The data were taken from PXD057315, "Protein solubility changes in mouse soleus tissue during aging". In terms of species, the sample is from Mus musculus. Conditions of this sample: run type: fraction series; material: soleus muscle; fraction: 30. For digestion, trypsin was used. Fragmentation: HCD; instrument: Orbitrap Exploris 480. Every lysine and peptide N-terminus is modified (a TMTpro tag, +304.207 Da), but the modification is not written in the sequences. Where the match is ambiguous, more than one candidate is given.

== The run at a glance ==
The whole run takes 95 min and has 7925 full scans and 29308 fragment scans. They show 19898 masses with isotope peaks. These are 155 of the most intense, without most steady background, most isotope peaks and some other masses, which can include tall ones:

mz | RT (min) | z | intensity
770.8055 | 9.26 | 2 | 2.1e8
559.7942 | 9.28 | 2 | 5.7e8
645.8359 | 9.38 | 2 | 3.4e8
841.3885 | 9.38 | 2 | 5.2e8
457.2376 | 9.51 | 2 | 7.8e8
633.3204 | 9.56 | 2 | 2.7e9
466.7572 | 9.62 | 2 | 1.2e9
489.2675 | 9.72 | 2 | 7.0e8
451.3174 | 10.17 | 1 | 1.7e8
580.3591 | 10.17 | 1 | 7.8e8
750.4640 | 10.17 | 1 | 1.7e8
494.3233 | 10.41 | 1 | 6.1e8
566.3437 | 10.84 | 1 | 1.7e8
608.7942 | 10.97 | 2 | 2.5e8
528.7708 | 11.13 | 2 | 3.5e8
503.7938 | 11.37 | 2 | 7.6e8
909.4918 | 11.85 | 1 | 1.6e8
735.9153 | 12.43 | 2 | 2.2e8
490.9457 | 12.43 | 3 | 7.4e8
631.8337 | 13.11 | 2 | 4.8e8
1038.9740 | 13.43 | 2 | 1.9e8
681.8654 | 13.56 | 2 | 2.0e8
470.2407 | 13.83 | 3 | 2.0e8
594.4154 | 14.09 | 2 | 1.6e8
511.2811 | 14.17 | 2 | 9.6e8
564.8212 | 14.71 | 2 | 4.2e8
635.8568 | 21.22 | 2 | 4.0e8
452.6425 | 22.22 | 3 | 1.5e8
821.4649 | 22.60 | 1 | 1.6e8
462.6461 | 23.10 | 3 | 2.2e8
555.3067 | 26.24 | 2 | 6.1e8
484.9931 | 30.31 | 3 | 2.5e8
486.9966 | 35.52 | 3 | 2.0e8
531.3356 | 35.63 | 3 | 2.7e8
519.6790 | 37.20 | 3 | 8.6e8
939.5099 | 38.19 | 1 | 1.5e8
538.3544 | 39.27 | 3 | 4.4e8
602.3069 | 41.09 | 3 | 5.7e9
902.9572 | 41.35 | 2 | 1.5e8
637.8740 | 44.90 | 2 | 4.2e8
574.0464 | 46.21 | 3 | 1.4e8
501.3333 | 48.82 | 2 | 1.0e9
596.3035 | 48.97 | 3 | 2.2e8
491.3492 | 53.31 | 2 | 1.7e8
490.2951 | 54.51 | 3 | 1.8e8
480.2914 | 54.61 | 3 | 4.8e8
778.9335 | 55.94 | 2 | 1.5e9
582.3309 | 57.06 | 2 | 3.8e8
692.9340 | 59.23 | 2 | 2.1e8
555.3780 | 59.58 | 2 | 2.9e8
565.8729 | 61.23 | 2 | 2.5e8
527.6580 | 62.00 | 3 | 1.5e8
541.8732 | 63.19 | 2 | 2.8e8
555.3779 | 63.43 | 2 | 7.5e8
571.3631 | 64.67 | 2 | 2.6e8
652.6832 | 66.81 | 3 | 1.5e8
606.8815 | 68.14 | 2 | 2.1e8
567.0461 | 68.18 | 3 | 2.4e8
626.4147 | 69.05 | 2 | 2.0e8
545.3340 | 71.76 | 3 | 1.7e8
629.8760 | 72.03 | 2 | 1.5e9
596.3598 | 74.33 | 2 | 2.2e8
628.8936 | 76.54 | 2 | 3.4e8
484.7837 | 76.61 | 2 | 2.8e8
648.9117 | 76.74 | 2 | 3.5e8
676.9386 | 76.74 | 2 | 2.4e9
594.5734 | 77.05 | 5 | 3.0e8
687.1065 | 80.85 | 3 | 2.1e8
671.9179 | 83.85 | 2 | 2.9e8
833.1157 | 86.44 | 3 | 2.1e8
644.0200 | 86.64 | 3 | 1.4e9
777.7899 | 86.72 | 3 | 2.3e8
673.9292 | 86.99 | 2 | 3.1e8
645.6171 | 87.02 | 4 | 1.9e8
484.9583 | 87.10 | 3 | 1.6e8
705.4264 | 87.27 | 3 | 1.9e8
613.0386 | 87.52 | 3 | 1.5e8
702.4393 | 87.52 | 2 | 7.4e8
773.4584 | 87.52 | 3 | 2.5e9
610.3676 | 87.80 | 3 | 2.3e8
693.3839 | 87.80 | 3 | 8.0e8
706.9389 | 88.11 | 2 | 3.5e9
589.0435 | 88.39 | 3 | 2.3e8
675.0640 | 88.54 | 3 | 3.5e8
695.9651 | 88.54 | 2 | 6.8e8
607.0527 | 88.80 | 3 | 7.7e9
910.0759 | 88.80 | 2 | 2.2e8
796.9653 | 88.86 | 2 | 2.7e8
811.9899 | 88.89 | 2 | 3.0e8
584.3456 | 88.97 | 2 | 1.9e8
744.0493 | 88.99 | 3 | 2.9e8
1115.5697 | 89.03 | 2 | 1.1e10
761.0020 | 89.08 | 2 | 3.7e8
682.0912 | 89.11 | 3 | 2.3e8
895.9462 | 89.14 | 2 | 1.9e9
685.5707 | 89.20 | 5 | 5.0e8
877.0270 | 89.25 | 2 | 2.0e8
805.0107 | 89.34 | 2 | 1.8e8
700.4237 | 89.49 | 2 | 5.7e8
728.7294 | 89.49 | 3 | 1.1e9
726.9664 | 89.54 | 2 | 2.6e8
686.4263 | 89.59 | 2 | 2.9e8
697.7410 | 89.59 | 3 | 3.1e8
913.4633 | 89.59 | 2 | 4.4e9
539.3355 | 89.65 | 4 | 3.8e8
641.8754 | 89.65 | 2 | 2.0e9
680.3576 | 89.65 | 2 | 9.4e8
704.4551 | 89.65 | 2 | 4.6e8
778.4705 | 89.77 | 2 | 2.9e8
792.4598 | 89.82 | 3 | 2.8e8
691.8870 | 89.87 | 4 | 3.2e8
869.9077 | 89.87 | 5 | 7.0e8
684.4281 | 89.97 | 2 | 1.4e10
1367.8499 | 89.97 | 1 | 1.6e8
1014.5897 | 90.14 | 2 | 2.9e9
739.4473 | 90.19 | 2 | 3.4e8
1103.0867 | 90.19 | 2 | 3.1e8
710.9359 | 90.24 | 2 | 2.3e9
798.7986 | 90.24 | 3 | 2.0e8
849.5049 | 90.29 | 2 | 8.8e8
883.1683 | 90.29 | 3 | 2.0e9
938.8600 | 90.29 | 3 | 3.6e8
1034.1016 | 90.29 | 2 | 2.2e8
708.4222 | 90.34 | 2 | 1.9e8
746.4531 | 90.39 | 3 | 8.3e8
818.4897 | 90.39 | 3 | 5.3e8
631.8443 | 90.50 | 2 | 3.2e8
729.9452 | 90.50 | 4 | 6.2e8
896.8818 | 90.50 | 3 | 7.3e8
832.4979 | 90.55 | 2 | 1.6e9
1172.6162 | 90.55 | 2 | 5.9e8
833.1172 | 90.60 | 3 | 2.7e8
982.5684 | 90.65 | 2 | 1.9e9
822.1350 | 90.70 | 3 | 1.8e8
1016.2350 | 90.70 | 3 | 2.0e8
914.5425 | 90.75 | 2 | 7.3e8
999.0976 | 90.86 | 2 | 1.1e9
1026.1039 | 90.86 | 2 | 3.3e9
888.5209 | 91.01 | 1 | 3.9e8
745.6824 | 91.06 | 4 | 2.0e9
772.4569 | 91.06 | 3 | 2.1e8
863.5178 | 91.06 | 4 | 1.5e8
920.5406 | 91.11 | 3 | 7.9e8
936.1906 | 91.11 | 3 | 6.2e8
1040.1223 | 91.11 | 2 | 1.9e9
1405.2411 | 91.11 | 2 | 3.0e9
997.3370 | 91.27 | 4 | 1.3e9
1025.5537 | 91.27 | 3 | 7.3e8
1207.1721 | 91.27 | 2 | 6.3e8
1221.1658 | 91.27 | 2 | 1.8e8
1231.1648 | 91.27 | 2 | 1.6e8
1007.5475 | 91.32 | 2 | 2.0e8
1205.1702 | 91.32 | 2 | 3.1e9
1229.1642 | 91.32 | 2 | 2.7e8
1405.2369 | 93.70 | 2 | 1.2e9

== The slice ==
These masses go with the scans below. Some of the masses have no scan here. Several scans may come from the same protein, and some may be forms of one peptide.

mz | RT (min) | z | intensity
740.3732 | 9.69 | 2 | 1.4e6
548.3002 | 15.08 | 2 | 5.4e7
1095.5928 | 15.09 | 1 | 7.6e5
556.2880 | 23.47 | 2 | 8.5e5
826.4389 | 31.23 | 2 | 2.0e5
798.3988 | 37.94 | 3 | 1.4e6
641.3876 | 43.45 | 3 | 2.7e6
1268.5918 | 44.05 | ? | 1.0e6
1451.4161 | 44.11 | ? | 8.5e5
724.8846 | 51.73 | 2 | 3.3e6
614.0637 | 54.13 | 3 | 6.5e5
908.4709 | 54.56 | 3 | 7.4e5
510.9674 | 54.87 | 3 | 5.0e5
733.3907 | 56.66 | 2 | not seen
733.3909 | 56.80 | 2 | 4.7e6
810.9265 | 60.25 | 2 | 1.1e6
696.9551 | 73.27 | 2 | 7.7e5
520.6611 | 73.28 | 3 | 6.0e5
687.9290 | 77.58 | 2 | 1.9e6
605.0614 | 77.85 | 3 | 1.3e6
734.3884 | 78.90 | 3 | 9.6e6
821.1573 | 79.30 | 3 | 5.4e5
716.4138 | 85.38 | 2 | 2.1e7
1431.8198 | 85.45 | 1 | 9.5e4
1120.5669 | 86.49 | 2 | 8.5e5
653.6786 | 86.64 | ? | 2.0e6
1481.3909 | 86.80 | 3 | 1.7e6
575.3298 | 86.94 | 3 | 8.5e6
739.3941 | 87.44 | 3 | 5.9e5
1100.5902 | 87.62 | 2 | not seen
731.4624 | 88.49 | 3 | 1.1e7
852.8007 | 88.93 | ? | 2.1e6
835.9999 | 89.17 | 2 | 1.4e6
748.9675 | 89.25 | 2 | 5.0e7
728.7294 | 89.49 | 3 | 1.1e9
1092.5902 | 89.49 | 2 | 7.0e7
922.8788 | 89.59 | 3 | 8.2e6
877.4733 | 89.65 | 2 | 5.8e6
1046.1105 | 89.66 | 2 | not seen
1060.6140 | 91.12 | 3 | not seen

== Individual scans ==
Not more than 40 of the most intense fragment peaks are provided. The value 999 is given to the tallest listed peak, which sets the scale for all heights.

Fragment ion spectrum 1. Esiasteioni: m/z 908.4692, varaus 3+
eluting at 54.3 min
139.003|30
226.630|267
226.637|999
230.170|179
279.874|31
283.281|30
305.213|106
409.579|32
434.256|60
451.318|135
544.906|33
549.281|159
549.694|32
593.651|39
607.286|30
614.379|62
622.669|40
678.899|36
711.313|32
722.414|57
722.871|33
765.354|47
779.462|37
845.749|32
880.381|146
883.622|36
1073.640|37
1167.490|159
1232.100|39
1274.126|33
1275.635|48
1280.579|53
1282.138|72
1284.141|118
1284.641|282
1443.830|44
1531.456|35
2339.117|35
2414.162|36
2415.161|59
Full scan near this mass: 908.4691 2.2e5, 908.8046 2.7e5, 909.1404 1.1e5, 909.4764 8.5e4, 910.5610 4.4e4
Best candidate: EDSEDTGELSESQEKK (99%)
Identified fragments: 305.213 (tag ion) | 434.256 (b1) | 451.318 (y1) | 549.281 (b2) | 614.379 (y5^2+) | 678.899 (y6^2+) | 722.414 (y7^2+) | 765.354 (b4) | 880.381 (b5) | 883.622 (y2) | 1167.490 (b8) | 1280.579 (b9) | 1443.830 (y7)

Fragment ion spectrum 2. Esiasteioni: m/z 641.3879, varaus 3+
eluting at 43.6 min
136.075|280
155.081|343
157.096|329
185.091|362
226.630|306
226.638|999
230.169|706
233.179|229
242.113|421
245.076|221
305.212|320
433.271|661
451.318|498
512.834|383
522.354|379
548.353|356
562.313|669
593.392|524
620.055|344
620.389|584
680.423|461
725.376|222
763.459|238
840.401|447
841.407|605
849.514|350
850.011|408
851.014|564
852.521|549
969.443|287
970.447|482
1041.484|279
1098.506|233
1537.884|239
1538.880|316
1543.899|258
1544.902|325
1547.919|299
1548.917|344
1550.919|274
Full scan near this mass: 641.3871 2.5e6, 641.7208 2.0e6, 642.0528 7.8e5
Best candidate: KLSSAM(+15.99)SAAK (99%)
Identified fragments: 305.212 (tag ion) | 451.318 (y1) | 512.834 (b4^2+) | 522.354 (y2) | 548.353 (b5^2+) | 593.392 (y3) | 620.055 (parent-CH4SO^3+) | 620.389 (parent-CH4SO^3+ isotope) | 680.423 (y4) | 763.459 (y5-CH4SO)

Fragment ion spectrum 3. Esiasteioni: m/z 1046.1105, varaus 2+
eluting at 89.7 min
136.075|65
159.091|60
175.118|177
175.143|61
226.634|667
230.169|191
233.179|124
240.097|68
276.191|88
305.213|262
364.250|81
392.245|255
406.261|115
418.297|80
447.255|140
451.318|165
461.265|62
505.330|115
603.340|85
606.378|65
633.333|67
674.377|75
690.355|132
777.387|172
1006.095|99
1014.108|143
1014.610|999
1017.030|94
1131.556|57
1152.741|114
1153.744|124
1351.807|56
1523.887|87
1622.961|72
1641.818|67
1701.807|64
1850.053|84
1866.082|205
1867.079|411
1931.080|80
Best candidate: TVTAM(+15.99)DVVYALKR (90%)
Identified fragments: 136.075 (imm(Y)) | 175.118 (y1) | 305.213 (tag ion) | 406.261 (b1) | 505.330 (b2) | 606.378 (b3) | 1014.108 (parent-CH4SO^2+) | 1152.741 (y7) | 1153.744 (y7 isotope)

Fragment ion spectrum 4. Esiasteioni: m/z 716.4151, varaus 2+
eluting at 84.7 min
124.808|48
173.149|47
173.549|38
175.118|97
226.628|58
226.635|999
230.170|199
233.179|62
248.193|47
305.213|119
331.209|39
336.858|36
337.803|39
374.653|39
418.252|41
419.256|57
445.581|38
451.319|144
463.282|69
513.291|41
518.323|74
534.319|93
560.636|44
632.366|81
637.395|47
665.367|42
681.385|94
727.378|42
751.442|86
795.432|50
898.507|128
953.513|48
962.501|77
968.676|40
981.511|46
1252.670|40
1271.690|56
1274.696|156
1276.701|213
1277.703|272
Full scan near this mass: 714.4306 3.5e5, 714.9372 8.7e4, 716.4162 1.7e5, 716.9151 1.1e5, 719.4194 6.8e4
Best candidate: GTAFGGWK (99%)
Identified fragments: 305.213 (tag ion) | 451.319 (y1) | 463.282 (b2) | 534.319 (b3) | 637.395 (y2) | 681.385 (b4) | 751.442 (y4) | 795.432 (b6) | 898.507 (y5) | 953.513 (a7) | 981.511 (b7)

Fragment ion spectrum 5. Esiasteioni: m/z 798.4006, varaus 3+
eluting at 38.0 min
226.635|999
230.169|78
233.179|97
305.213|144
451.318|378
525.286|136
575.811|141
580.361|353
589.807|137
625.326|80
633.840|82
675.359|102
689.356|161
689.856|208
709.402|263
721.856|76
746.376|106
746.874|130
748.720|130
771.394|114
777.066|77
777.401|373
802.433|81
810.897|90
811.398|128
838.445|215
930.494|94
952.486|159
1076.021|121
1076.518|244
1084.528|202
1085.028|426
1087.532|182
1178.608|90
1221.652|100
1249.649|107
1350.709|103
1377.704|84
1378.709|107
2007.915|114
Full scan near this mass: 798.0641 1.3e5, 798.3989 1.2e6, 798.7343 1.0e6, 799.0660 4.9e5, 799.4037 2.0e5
Best candidate: ERM(+15.99)EQFTAQNEEEK (90%)
Identified fragments: 305.213 (tag ion) | 451.318 (y1) | 580.361 (y2) | 709.402 (y3) | 777.066 (parent-CH4SO^3+) | 802.433 (b4-CH4SO) | 838.445 (y4) | 930.494 (b5-CH4SO) | 952.486 (y5) | 1178.608 (b7-CH4SO) | 1249.649 (b8-CH4SO) | 1377.704 (b9-CH4SO) | 1378.709 (b9-CH4SO isotope)

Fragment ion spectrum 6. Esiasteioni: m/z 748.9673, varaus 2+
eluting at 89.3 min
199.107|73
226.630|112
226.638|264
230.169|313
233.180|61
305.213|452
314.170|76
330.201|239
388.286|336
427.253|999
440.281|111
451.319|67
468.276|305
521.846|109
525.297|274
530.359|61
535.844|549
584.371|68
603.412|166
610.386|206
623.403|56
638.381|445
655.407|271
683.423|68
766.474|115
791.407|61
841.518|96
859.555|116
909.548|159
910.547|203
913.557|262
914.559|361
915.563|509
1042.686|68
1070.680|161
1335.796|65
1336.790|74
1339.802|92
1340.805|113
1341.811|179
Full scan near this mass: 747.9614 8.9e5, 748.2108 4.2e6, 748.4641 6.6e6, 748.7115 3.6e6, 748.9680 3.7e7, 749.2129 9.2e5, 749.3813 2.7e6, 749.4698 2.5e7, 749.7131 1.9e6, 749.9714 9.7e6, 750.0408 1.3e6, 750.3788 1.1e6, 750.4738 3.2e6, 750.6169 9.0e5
Best candidate: YGLKPPTL (99%)
Identified fragments: 199.107 (int. PT) | 305.213 (tag ion) | 330.201 (y3) | 427.253 (y4) | 440.281 (a1) | 468.276 (b1) | 525.297 (b2) | 530.359 (int. KP) | 535.844 (b4^2+) | 584.371 (b5^2+) | 603.412 (int. GLK) | 610.386 (a3) | 638.381 (b3) | 683.423 (b7^2+) | 859.555 (y5) | 1042.686 (a4) | 1070.680 (b4)

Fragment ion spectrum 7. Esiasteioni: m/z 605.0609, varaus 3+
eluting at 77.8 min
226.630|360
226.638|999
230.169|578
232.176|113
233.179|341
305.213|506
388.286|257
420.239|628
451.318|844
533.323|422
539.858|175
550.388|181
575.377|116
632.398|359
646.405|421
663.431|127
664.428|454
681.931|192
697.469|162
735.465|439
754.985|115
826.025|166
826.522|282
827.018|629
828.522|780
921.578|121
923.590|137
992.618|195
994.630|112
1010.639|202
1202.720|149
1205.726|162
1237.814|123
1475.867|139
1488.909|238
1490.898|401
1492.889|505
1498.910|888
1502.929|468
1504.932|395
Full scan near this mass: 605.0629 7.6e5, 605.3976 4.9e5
Best candidate: DLLKANVK (99%)
Identified fragments: 305.213 (tag ion) | 420.239 (b1) | 451.318 (y1) | 533.323 (b2) | 539.858 (b4^2+) | 550.388 (y2) | 575.377 (b5^2+) | 632.398 (b6^2+) | 646.405 (b3) | 664.428 (y3) | 681.931 (b7^2+) | 697.469 (y7^2+) | 735.465 (y4)

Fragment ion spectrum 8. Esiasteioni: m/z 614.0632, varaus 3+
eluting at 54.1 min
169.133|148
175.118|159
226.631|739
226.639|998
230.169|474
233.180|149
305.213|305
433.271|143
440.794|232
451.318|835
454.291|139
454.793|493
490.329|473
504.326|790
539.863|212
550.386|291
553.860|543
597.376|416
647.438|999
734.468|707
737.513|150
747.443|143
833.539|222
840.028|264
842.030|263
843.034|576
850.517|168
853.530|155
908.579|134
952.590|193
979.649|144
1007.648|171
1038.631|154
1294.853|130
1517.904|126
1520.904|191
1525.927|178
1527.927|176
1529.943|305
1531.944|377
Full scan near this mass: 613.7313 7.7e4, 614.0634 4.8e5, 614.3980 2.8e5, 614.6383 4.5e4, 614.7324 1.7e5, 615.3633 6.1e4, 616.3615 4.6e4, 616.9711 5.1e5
Best candidate: KGNVVSPVK (99%)
Identified fragments: 305.213 (tag ion) | 451.318 (y1) | 454.793 (b3^2+) | 504.326 (b4^2+) | 550.386 (y2) | 553.860 (b5^2+) | 597.376 (b6^2+) | 647.438 (y3) | 734.468 (y4) | 737.513 (b1) | 833.539 (y5) | 908.579 (b3) | 979.649 (a4) | 1007.648 (b4)

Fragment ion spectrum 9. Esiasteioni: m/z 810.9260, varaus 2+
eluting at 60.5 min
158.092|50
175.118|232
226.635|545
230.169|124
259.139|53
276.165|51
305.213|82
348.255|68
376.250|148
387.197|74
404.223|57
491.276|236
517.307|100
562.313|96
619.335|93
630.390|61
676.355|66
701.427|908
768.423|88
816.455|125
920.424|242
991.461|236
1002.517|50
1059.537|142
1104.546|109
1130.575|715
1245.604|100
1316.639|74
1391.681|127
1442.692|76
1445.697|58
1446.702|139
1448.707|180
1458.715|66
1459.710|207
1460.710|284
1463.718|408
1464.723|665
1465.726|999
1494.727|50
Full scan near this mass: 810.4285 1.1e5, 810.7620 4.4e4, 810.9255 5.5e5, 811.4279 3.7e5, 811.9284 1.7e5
Best candidate: ADAGGEDAILQTR (99%)
Identified fragments: 158.092 (y1-NH3) | 175.118 (y1) | 259.139 (y2-NH3) | 276.165 (y2) | 305.213 (tag ion) | 348.255 (a1) | 376.250 (b1) | 387.197 (y3-NH3) | 404.223 (y3) | 491.276 (b2) | 517.307 (y4) | 562.313 (b3) | 619.335 (b4) | 630.390 (y5) | 676.355 (b5) | 701.427 (y6) | 816.455 (y7) | 920.424 (b7) | 991.461 (b8) | 1002.517 (y9) | 1059.537 (y10) | 1104.546 (b9) | 1130.575 (y11) | 1245.604 (y12)

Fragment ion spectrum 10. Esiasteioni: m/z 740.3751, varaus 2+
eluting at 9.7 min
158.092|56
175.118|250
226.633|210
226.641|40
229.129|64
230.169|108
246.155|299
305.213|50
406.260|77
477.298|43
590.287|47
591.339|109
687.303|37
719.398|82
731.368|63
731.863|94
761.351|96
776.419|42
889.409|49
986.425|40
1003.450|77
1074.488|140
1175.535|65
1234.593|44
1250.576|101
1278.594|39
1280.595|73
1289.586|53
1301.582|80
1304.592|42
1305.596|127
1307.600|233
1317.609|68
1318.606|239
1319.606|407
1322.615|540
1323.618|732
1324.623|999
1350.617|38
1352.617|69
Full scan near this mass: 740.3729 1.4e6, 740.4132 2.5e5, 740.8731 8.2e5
Best candidate: TANQGNGTGEAR (99%)
Identified fragments: 158.092 (y1-NH3) | 175.118 (y1) | 229.129 (y2-NH3) | 246.155 (y2) | 305.213 (tag ion) | 406.260 (b1) | 477.298 (b2) | 590.287 (y6) | 591.339 (b3) | 687.303 (y7-NH3) | 719.398 (b4) | 731.368 (parent-H2O^2+) | 731.863 (parent-NH3^2+) | 761.351 (y8) | 776.419 (b5) | 889.409 (y9) | 986.425 (y10-NH3) | 1003.450 (y10) | 1074.488 (y11) | 1234.593 (b10)

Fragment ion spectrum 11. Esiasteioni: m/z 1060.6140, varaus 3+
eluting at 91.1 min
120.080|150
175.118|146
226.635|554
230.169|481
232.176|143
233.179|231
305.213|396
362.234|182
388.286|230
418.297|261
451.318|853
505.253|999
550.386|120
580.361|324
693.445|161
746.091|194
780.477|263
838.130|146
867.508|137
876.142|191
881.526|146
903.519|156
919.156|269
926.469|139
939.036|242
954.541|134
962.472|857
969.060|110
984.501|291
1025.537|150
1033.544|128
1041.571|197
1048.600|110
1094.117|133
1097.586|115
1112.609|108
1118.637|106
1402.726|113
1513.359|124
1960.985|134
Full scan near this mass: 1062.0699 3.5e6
Best candidate: VETGILRPGMVVTFAPVNITTEVK (60%)
Identified fragments: 120.080 (imm(F)) | 305.213 (tag ion) | 451.318 (y1) | 550.386 (y2) | 780.477 (y4) | 881.526 (y5)

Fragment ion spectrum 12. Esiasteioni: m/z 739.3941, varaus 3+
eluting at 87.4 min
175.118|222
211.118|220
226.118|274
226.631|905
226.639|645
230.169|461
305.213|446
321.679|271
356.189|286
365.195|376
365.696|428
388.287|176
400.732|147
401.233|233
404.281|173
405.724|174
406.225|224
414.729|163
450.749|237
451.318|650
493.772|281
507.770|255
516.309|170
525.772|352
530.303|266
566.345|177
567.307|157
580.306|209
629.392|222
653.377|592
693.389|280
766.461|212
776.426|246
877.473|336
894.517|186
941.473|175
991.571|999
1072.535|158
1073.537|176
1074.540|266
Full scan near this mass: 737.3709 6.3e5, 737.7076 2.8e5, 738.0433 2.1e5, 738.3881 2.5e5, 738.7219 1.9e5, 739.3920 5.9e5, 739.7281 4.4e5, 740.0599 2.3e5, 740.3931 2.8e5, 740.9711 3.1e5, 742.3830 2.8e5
Best candidate: M(+15.99)QIM(+15.99)THFPGAISDK (99%)
Identified fragments: 226.118 (int. PGA) | 305.213 (tag ion) | 451.318 (y1) | 516.309 (b2-CH4SO) | 566.345 (y2) | 580.306 (b2) | 629.392 (b3-CH4SO) | 653.377 (y3) | 693.389 (b3) | 766.461 (y4) | 776.426 (b4-CH4SO) | 877.473 (b5-CH4SO) | 894.517 (y6) | 941.473 (b5) | 991.571 (y7)

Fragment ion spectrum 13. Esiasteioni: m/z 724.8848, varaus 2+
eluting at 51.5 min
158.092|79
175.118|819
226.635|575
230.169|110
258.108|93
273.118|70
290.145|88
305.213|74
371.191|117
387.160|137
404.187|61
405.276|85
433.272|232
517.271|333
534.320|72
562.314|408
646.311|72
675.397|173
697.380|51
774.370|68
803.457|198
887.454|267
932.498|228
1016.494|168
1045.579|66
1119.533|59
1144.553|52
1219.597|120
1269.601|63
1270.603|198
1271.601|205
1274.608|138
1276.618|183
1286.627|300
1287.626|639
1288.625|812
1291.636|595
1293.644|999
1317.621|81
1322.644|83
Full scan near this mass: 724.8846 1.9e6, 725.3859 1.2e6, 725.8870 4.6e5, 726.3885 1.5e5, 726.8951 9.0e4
Best candidate: QELQELNDR (99%)
Identified fragments: 158.092 (y1-NH3) | 175.118 (y1) | 273.118 (y2-NH3) | 290.145 (y2) | 305.213 (tag ion) | 371.191 (int. ELQ) | 387.160 (y3-NH3) | 404.187 (y3) | 405.276 (a1) | 433.272 (b1) | 517.271 (y4) | 534.320 (a2) | 562.314 (b2) | 646.311 (y5) | 675.397 (b3) | 774.370 (y6) | 803.457 (b4) | 887.454 (y7) | 932.498 (b5) | 1016.494 (y8) | 1045.579 (b6)

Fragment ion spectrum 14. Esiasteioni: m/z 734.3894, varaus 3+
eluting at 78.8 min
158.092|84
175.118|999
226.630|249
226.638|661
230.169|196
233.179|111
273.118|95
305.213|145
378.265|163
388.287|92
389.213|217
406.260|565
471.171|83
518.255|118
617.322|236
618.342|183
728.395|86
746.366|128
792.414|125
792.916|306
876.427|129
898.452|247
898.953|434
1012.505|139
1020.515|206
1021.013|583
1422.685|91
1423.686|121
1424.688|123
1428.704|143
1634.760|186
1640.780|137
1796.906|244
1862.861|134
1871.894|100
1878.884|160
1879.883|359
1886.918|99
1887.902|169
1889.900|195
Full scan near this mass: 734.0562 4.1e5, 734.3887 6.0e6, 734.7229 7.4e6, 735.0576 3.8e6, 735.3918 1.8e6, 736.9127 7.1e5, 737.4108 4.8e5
Best candidate: TPDEEFKEVEVDR (99%)
Identified fragments: 158.092 (y1-NH3) | 175.118 (y1) | 273.118 (y2-NH3) | 305.213 (tag ion) | 378.265 (a1) | 389.213 (y3) | 406.260 (b1) | 471.171 (int. PDEE) | 518.255 (y4) | 617.322 (y5) | 618.342 (b3) | 728.395 (b7^2+) | 746.366 (y6) | 792.414 (y10^2+) | 792.916 (b8^2+) | 876.427 (b5) | 898.452 (y12^2+) | 898.953 (y12^2+ isotope)

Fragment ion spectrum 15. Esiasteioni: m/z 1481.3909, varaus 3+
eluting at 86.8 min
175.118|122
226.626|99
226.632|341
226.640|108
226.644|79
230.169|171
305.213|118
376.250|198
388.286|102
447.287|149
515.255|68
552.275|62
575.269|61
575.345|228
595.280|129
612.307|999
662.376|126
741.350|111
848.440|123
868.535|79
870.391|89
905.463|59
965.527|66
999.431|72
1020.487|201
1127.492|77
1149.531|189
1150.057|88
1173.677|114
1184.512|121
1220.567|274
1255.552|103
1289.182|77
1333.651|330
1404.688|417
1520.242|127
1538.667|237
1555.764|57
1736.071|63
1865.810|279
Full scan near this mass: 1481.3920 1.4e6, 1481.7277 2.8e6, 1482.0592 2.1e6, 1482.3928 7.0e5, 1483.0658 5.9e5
Best candidate: AAQSGEGDEALAPTQTLAEKPTEGPEAGGAEEEPPGGER (99%)
Identified fragments: 175.118 (y1) | 305.213 (tag ion) | 376.250 (b1) | 447.287 (b2) | 515.255 (y5) | 575.345 (b3) | 595.280 (y6-NH3) | 612.307 (y6) | 662.376 (b4) | 741.350 (y7) | 848.440 (b6) | 870.391 (y8) | 905.463 (b7) | 999.431 (y9) | 1020.487 (b8) | 1127.492 (y11) | 1149.531 (b9) | 1184.512 (y12) | 1220.567 (b10) | 1255.552 (y13) | 1289.182 (b20^2+) | 1333.651 (b11) | 1404.688 (b12) | 1538.667 (y16) | 1865.810 (y19)

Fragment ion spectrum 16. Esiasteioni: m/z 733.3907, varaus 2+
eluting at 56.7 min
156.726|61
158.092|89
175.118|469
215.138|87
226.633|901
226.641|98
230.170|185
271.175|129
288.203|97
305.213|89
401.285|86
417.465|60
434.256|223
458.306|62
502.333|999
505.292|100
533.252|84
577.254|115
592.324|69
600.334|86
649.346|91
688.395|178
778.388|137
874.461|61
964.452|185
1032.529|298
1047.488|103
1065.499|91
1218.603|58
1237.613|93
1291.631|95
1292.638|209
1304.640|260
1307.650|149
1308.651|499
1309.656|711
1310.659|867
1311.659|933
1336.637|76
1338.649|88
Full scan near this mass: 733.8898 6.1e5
Best candidate: EASGEADTLLR (99%)
Identified fragments: 158.092 (y1-NH3) | 175.118 (y1) | 271.175 (y2-NH3) | 288.203 (y2) | 305.213 (tag ion) | 401.285 (y3) | 434.256 (b1) | 502.333 (y4) | 505.292 (b2) | 592.324 (b3) | 600.334 (y5-NH3) | 649.346 (b4) | 688.395 (y6) | 778.388 (b5) | 874.461 (y8) | 964.452 (b7) | 1032.529 (y10) | 1047.488 (b8-H2O) | 1065.499 (b8)

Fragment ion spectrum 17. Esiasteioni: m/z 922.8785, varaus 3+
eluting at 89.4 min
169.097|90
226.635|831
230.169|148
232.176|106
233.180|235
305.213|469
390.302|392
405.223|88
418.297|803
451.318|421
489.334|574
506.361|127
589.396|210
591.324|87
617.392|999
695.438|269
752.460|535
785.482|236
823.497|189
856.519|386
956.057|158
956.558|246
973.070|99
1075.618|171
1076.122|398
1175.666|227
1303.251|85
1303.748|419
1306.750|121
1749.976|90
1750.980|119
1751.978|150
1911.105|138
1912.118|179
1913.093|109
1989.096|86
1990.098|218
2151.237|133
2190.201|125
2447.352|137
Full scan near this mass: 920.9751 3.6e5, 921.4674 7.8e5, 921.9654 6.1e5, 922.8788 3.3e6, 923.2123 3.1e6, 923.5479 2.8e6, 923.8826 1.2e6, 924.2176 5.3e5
Best candidate: IAQPAAPPARPASALNLAGPFK (90%)
Identified fragments: 169.097 (int. PA) | 305.213 (tag ion) | 390.302 (a1) | 418.297 (b1) | 451.318 (y1) | 489.334 (b2) | 589.396 (a3) | 617.392 (b3) | 695.438 (y3) | 752.460 (y4) | 785.482 (b5) | 823.497 (y5) | 856.519 (b6) | 956.057 (y16^2+) | 956.558 (y16^2+ isotope) | 1075.618 (y19^2+) | 1076.122 (b20-H2O^2+) | 1911.105 (y16) | 1912.118 (y16 isotope) | 2151.237 (b20-H2O)

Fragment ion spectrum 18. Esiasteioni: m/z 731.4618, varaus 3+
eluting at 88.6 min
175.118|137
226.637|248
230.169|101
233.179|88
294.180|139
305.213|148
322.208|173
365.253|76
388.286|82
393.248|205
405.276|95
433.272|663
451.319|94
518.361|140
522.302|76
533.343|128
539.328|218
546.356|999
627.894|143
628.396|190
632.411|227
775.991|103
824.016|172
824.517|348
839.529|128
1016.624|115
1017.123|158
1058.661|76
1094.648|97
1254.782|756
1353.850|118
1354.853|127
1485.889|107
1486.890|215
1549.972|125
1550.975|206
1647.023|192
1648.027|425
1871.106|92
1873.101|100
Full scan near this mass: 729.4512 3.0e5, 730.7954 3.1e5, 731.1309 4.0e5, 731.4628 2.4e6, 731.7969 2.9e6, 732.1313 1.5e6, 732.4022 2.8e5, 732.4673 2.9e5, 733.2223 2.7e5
Best candidate: QLPPVVPVSKPGPLR (99%)
Identified fragments: 175.118 (y1) | 294.180 (int. PPV) | 305.213 (tag ion) | 393.248 (int. PPVV) | 405.276 (a1) | 433.272 (b1) | 518.361 (a2) | 522.302 (y5-NH3) | 539.328 (y5) | 546.356 (b2) | 627.894 (y9^2+) | 628.396 (y9^2+ isotope) | 824.016 (y13^2+) | 839.529 (b5) | 1058.661 (y7) | 1254.782 (y9) | 1353.850 (y10) | 1354.853 (y10 isotope) | 1549.972 (y12) | 1550.975 (y12 isotope) | 1647.023 (y13)

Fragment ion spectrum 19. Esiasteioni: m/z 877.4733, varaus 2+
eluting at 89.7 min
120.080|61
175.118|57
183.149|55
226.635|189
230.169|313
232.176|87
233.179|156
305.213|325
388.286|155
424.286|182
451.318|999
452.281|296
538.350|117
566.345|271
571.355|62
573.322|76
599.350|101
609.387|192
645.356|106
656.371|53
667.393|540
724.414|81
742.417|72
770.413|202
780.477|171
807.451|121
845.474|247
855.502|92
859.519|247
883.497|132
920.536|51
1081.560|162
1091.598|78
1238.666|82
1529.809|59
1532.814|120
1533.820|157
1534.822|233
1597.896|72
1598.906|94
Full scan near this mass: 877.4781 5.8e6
Best candidate: FFGNLM(+15.99)DASK (99%)
Identified fragments: 120.080 (imm(F)) | 305.213 (tag ion) | 424.286 (a1) | 451.318 (y1) | 452.281 (b1) | 538.350 (y2) | 571.355 (a2) | 599.350 (b2) | 609.387 (y3) | 656.371 (b3) | 724.414 (y4) | 742.417 (a4) | 770.413 (b4) | 807.451 (y5-CH4SO) | 845.474 (parent-CH4SO^2+) | 855.502 (a5) | 883.497 (b5) | 920.536 (y6-CH4SO) | 1081.560 (b7-CH4SO) | 1091.598 (y8-CH4SO) | 1238.666 (y9-CH4SO)

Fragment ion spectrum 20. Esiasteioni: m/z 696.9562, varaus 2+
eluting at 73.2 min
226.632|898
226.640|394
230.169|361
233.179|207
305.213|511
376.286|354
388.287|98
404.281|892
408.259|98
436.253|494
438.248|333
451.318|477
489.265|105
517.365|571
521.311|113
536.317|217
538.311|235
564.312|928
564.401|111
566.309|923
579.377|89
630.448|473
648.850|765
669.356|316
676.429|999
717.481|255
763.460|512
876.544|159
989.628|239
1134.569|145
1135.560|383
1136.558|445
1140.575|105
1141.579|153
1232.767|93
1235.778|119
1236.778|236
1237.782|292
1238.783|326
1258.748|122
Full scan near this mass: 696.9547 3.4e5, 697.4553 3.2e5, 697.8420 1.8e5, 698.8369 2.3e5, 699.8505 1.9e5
Best candidate: VILSPQK (99%)
Identified fragments: 305.213 (tag ion) | 376.286 (a1) | 404.281 (b1) | 451.318 (y1) | 517.365 (b2) | 579.377 (y2) | 630.448 (b3) | 676.429 (y3) | 717.481 (b4) | 763.460 (y4) | 876.544 (y5) | 989.628 (y6)

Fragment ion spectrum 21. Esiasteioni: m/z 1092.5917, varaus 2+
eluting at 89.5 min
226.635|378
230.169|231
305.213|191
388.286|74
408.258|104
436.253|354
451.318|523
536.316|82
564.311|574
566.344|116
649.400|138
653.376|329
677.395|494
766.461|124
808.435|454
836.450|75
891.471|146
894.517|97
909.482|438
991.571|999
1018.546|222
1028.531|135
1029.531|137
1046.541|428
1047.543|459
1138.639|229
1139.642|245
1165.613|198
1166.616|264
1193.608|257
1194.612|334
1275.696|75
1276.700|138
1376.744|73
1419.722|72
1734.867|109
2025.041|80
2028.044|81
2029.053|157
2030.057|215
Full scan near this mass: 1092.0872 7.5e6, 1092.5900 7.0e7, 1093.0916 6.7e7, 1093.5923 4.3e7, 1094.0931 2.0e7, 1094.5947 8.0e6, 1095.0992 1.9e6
Relative to scan 12, this peptide measures about 31.99 Da lighter. Shared peaks include scan 12's y1, y2, y3, y4, y6 and y7. Moved by the same mass: that scan's b5 to 909.482.
Best candidate: MQIMTHFPGAISDK (99%)
Identified fragments: 305.213 (tag ion) | 408.258 (a1) | 436.253 (b1) | 451.318 (y1) | 536.316 (a2) | 564.311 (b2) | 566.344 (y2) | 649.400 (a3) | 653.376 (y3) | 677.395 (b3) | 766.461 (y4) | 808.435 (b4) | 891.471 (b5-H2O) | 894.517 (y6) | 909.482 (b5) | 991.571 (y7) | 1018.546 (a6) | 1028.531 (b6-H2O) | 1029.531 (b6-H2O isotope) | 1046.541 (b6) | 1047.543 (b6 isotope) | 1138.639 (y8) | 1139.642 (y8 isotope) | 1165.613 (a7) | 1166.616 (a7 isotope) | 1193.608 (b7) | 1194.612 (b7 isotope) | 1275.696 (y9) | 1376.744 (y10)

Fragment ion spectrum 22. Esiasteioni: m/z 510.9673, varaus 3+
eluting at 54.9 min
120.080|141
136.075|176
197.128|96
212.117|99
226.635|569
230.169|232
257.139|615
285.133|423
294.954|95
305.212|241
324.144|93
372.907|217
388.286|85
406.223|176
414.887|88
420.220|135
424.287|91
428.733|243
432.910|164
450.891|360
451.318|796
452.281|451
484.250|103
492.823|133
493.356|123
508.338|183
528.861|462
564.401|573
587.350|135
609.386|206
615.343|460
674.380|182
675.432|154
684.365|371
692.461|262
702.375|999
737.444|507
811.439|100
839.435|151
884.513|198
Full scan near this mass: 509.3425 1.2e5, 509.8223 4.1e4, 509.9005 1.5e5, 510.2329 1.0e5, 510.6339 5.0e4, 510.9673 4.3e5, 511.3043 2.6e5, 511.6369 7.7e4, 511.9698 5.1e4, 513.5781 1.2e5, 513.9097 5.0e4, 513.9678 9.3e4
Best candidate: FYSHQLK (99%)
Identified fragments: 120.080 (imm(F)) | 136.075 (imm(Y)) | 305.212 (tag ion) | 420.220 (b4^2+) | 424.287 (a1) | 451.318 (y1) | 452.281 (b1) | 484.250 (b5^2+) | 564.401 (y2) | 587.350 (a2) | 615.343 (b2) | 674.380 (a3) | 675.432 (y3-NH3) | 684.365 (b3-H2O) | 692.461 (y3) | 702.375 (b3) | 811.439 (a4) | 839.435 (b4)

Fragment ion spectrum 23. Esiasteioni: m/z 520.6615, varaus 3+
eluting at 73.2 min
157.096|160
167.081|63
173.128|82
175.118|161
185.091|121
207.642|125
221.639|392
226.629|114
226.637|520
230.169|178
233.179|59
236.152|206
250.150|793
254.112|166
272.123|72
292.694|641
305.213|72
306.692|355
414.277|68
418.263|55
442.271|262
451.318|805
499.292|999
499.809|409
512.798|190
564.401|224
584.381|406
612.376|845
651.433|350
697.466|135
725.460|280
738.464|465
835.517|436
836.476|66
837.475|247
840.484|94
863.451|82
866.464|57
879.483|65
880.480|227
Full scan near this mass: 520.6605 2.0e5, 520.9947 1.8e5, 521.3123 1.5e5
Best candidate: HGLLPSSLK (99%)
Identified fragments: 157.096 (int. PS-CO) | 167.081 (int. PS-H2O) | 185.091 (int. PS) | 221.639 (b1^2+) | 250.150 (b2^2+) | 254.112 (int. PSS-H2O) | 272.123 (int. PSS) | 305.213 (tag ion) | 306.692 (b3^2+) | 414.277 (a1) | 418.263 (y5^2+) | 442.271 (b1) | 451.318 (y1) | 499.292 (b2) | 564.401 (y2) | 584.381 (a3) | 612.376 (b3) | 651.433 (y3) | 697.466 (a4) | 725.460 (b4) | 738.464 (y4) | 835.517 (y5)

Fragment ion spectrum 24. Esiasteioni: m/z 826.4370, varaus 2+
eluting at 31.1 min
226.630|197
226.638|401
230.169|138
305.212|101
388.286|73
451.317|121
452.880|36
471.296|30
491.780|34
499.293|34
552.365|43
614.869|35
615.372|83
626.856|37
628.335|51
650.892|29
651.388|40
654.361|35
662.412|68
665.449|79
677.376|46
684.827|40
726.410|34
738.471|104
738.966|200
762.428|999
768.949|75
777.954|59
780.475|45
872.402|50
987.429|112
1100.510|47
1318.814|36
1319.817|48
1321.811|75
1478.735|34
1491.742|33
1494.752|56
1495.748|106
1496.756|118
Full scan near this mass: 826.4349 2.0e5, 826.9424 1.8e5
Best candidate: GHEEDDITK (99%)
Identified fragments: 305.212 (tag ion) | 451.317 (y1) | 471.296 (a2) | 499.293 (b2) | 552.365 (y2) | 628.335 (b3) | 665.449 (y3) | 780.475 (y4) | 872.402 (b5) | 987.429 (b6) | 1100.510 (b7)

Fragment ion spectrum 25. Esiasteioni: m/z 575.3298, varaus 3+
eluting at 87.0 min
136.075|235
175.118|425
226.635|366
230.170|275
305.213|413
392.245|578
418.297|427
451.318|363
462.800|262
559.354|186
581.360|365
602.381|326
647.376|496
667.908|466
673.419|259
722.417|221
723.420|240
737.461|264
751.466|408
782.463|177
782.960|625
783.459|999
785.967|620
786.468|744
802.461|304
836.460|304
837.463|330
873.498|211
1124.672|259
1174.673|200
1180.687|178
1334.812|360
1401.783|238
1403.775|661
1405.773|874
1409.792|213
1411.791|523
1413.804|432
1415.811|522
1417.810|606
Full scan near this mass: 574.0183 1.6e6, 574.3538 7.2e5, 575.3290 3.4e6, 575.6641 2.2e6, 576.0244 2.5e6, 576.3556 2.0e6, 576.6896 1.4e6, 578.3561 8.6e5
Best candidate: LYLGHNYVTAIR (99%)
Identified fragments: 136.075 (imm(Y)) | 175.118 (y1) | 305.213 (tag ion) | 418.297 (b1) | 559.354 (y5) | 581.360 (b2) | 722.417 (y6) | 751.466 (b4) | 836.460 (y7)

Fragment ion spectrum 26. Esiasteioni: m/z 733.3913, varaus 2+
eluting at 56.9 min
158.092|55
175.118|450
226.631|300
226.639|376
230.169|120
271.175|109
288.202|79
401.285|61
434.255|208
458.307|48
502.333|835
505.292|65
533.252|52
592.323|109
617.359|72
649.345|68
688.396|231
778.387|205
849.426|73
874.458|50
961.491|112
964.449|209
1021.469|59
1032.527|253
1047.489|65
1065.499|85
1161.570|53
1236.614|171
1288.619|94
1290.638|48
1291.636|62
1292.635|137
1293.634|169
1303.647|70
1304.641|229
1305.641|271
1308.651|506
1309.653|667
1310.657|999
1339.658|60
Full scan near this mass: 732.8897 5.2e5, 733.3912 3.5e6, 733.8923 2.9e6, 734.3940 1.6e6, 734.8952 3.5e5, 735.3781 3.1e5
The same precursor as scan 16 and at about the same time. Shared peaks include scan 16's b8, y1, y2, y3, y4, y6, y8 and y10.
Best candidate: EASGEADTLLR (99%)
Identified fragments: 158.092 (y1-NH3) | 175.118 (y1) | 271.175 (y2-NH3) | 288.202 (y2) | 401.285 (y3) | 434.255 (b1) | 502.333 (y4) | 505.292 (b2) | 592.323 (b3) | 617.359 (y5) | 649.345 (b4) | 688.396 (y6) | 778.387 (b5) | 849.426 (b6) | 874.458 (y8) | 961.491 (y9) | 964.449 (b7) | 1032.527 (y10) | 1047.489 (b8-H2O) | 1065.499 (b8)

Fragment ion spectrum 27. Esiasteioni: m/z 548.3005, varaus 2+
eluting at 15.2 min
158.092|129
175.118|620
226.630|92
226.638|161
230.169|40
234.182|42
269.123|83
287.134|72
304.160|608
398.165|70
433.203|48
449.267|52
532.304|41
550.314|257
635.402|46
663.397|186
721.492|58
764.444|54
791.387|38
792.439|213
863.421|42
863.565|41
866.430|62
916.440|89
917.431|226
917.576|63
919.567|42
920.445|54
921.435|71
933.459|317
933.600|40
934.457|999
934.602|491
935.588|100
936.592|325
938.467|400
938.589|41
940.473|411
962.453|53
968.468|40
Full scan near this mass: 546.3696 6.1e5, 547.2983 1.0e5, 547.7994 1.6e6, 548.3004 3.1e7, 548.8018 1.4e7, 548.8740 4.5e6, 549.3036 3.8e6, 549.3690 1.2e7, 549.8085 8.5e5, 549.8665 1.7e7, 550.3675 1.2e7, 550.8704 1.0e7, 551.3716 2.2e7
Best candidate: GSTLEER (99%)
Identified fragments: 158.092 (y1-NH3) | 175.118 (y1) | 287.134 (y2-NH3) | 304.160 (y2) | 433.203 (y3) | 449.267 (b2) | 532.304 (b3-H2O) | 550.314 (b3) | 635.402 (a4) | 663.397 (b4) | 764.444 (a5) | 792.439 (b5)

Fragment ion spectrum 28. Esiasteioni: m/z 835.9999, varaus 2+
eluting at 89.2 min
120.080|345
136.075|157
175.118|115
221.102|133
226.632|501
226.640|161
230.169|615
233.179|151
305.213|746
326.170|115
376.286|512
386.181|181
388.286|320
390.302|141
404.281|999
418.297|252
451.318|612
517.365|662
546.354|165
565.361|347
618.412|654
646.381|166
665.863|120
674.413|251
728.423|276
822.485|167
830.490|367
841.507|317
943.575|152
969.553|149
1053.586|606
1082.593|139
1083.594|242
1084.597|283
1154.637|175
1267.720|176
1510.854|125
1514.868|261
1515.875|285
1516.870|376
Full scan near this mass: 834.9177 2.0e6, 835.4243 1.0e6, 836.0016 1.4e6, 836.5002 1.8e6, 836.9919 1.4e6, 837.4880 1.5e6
Best candidate: VLTPDLYNK (99%)
Identified fragments: 136.075 (imm(Y)) | 305.213 (tag ion) | 326.170 (int. PDL) | 376.286 (a1) | 404.281 (b1) | 451.318 (y1) | 517.365 (b2) | 565.361 (y2) | 618.412 (b3) | 728.423 (y3) | 830.490 (b5) | 841.507 (y4) | 943.575 (b6) | 1053.586 (y6) | 1154.637 (y7) | 1267.720 (y8)

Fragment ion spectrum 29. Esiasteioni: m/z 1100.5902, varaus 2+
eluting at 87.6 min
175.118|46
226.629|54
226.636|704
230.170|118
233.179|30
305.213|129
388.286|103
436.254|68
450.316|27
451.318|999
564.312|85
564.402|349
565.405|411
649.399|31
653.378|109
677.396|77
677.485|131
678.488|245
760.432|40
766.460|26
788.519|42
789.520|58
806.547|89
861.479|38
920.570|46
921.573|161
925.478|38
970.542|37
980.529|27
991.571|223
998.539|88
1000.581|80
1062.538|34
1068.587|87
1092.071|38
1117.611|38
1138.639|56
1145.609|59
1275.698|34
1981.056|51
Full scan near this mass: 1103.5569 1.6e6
Compared with scan 12, this peptide measures about 15.99 Da lighter. Recurring here: that scan's y1, y3, y4 and y7. Shifted by that mass: scan 12's b2 to 564.312, b3 to 677.396, b5 to 925.478.
Best candidate: MQIM(+15.99)THFPGAISDK (99%)
Identified fragments: 305.213 (tag ion) | 436.254 (b1) | 451.318 (y1) | 564.312 (b2) | 649.399 (a3) | 653.378 (y3) | 677.396 (b3) | 760.432 (b4-CH4SO) | 766.460 (y4) | 861.479 (b5-CH4SO) | 925.478 (b5) | 991.571 (y7) | 998.539 (b6-CH4SO) | 1062.538 (b6) | 1068.587 (parent-CH4SO^2+) | 1092.071 (parent-NH3^2+) | 1138.639 (y8) | 1145.609 (b7-CH4SO) | 1275.698 (y9)

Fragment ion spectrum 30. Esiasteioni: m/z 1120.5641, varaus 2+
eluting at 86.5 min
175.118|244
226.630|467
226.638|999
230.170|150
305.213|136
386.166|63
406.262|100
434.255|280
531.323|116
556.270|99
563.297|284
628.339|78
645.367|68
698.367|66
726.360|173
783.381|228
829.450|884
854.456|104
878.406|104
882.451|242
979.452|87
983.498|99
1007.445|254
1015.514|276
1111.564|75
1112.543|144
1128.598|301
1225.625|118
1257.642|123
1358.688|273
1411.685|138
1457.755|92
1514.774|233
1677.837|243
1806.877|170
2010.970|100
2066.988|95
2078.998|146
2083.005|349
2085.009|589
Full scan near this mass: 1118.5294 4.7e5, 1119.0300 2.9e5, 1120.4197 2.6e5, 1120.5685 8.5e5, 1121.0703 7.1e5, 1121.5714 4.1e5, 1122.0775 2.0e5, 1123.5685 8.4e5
Best candidate: EEYGVTELGEPSNSAVVR (99%)
Identified fragments: 175.118 (y1) | 305.213 (tag ion) | 386.166 (int. PSNS) | 406.262 (a1) | 434.255 (b1) | 531.323 (y5) | 556.270 (int. PSNSAV) | 563.297 (b2) | 628.339 (y6-NH3) | 645.367 (y6) | 698.367 (a3) | 726.360 (b3) | 783.381 (b4) | 829.450 (y8) | 854.456 (a5) | 882.451 (b5) | 983.498 (b6) | 1015.514 (y10) | 1111.564 (parent-H2O^2+) | 1112.543 (b7) | 1128.598 (y11) | 1225.625 (b8) | 1257.642 (y12) | 1358.688 (y13) | 1411.685 (b10) | 1457.755 (y14) | 1514.774 (y15) | 1677.837 (y16) | 1806.877 (y17)

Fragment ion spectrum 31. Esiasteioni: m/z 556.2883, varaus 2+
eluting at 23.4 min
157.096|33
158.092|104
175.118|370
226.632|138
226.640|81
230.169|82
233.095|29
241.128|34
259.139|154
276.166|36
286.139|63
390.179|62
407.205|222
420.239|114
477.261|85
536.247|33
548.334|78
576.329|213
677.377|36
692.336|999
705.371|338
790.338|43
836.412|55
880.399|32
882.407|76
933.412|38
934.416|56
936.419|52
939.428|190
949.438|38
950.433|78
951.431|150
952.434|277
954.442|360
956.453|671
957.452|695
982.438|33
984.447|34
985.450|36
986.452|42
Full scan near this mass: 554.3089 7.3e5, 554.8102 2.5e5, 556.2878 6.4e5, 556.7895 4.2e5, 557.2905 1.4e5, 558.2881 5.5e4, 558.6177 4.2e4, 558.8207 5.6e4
Best candidate: DGVEMTR (99%)
Identified fragments: 157.096 (int. GV) | 158.092 (y1-NH3) | 175.118 (y1) | 233.095 (int. MT) | 259.139 (y2-NH3) | 276.166 (y2) | 286.139 (int. GVE) | 390.179 (y3-NH3) | 407.205 (y3) | 420.239 (b1) | 477.261 (b2) | 536.247 (y4) | 548.334 (a3) | 576.329 (b3) | 677.377 (a4) | 692.336 (y6) | 705.371 (b4) | 836.412 (b5)

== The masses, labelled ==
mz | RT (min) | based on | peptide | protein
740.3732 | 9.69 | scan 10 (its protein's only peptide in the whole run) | TANQGNGTGEAR | Hectd3 (rests on one peptide)
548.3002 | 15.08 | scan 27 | GSTLEER | Col12a1
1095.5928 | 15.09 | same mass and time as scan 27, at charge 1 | GSTLEER | Col12a1
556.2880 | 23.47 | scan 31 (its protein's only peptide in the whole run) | DGVEMTR | Mybpc2 (rests on one peptide)
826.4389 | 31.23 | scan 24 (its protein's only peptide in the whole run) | GHEEDDITK | Wfs1 (rests on one peptide)
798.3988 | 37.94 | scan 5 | ERM(+15.99)EQFTAQNEEEK | Synpo2
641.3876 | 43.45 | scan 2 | KLSSAM(+15.99)SAAK | Mdh1
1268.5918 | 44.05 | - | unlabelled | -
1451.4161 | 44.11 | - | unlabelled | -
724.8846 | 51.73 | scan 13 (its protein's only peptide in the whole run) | QELQELNDR | Prph (rests on one peptide)
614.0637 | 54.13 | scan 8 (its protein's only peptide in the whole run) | KGNVVSPVK | Ctsh (rests on one peptide)
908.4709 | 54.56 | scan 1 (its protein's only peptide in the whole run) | EDSEDTGELSESQEKK | Sh3bgr (rests on one peptide)
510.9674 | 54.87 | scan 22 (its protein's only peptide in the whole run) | FYSHQLK | Ctnna3 (rests on one peptide)
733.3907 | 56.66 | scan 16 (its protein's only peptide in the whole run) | EASGEADTLLR | Alpk3 (rests on one peptide)
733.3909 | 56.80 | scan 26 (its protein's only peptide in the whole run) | EASGEADTLLR | Alpk3 (rests on one peptide)
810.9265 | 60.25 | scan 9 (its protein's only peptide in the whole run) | ADAGGEDAILQTR | Atg3 (rests on one peptide)
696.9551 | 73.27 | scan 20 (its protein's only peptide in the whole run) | VILSPQK | Vps33b (rests on one peptide)
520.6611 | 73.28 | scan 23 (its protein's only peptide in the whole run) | HGLLPSSLK | Slc15a4 (rests on one peptide)
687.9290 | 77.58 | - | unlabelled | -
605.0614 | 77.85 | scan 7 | DLLKANVK | Mdh1
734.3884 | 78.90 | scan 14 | TPDEEFKEVEVDR | Col12a1
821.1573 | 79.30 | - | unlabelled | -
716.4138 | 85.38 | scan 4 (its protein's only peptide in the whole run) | GTAFGGWK | Adh5 (rests on one peptide)
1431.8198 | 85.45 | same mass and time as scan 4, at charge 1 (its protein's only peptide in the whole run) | GTAFGGWK | Adh5 (rests on one peptide)
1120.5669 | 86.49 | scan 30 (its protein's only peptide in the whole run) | EEYGVTELGEPSNSAVVR | Ifitm2 (rests on one peptide)
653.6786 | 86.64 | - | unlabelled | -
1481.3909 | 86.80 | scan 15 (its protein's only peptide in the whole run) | AAQSGEGDEALAPTQTLAEKPTEGPEAGGAEEEPPGGER | Slk (rests on one peptide)
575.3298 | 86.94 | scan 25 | LYLGHNYVTAIR | Tf
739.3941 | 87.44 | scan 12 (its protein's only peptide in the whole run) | M(+15.99)QIM(+15.99)THFPGAISDK | Bdh1 (rests on one peptide)
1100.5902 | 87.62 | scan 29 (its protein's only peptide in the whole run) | MQIM(+15.99)THFPGAISDK | Bdh1 (rests on one peptide)
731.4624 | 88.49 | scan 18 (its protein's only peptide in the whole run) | QLPPVVPVSKPGPLR | Tcap (rests on one peptide)
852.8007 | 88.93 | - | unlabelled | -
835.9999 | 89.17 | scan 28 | VLTPDLYNK | Ckm
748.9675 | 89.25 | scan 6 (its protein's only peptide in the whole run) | YGLKPPTL | Tomm70 (rests on one peptide)
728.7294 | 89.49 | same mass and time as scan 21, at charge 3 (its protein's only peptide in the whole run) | MQIMTHFPGAISDK | Bdh1 (rests on one peptide)
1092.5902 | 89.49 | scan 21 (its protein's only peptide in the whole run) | MQIMTHFPGAISDK | Bdh1 (rests on one peptide)
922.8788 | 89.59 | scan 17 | IAQPAAPPARPASALNLAGPFK | Synpo2
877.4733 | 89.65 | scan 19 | FFGNLM(+15.99)DASK | Pgm1
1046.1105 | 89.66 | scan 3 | TVTAM(+15.99)DVVYALKR | H4c1
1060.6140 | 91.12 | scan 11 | VETGILRPGMVVTFAPVNITTEVK (uncertain) | Eef1a2, if the peptide is right

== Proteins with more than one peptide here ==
- Scans 2 and 7: 2 peptides of Malate dehydrogenase, cytoplasmic (Mdh1, P14152). These scans cover residues 100-107 and 239-248 of its 334 residues.
- Scans 5 and 17: 2 peptides of Synaptopodin-2 (Synpo2, Q91YE8). These scans cover residues 493-506 and 801-822 of its 1087 residues.
- Scans 14 and 27: 2 peptides of Collagen alpha-1(XII) chain (Col12a1, Q60847). These scans cover residues 899-905 and 1602-1614 of its 3120 residues.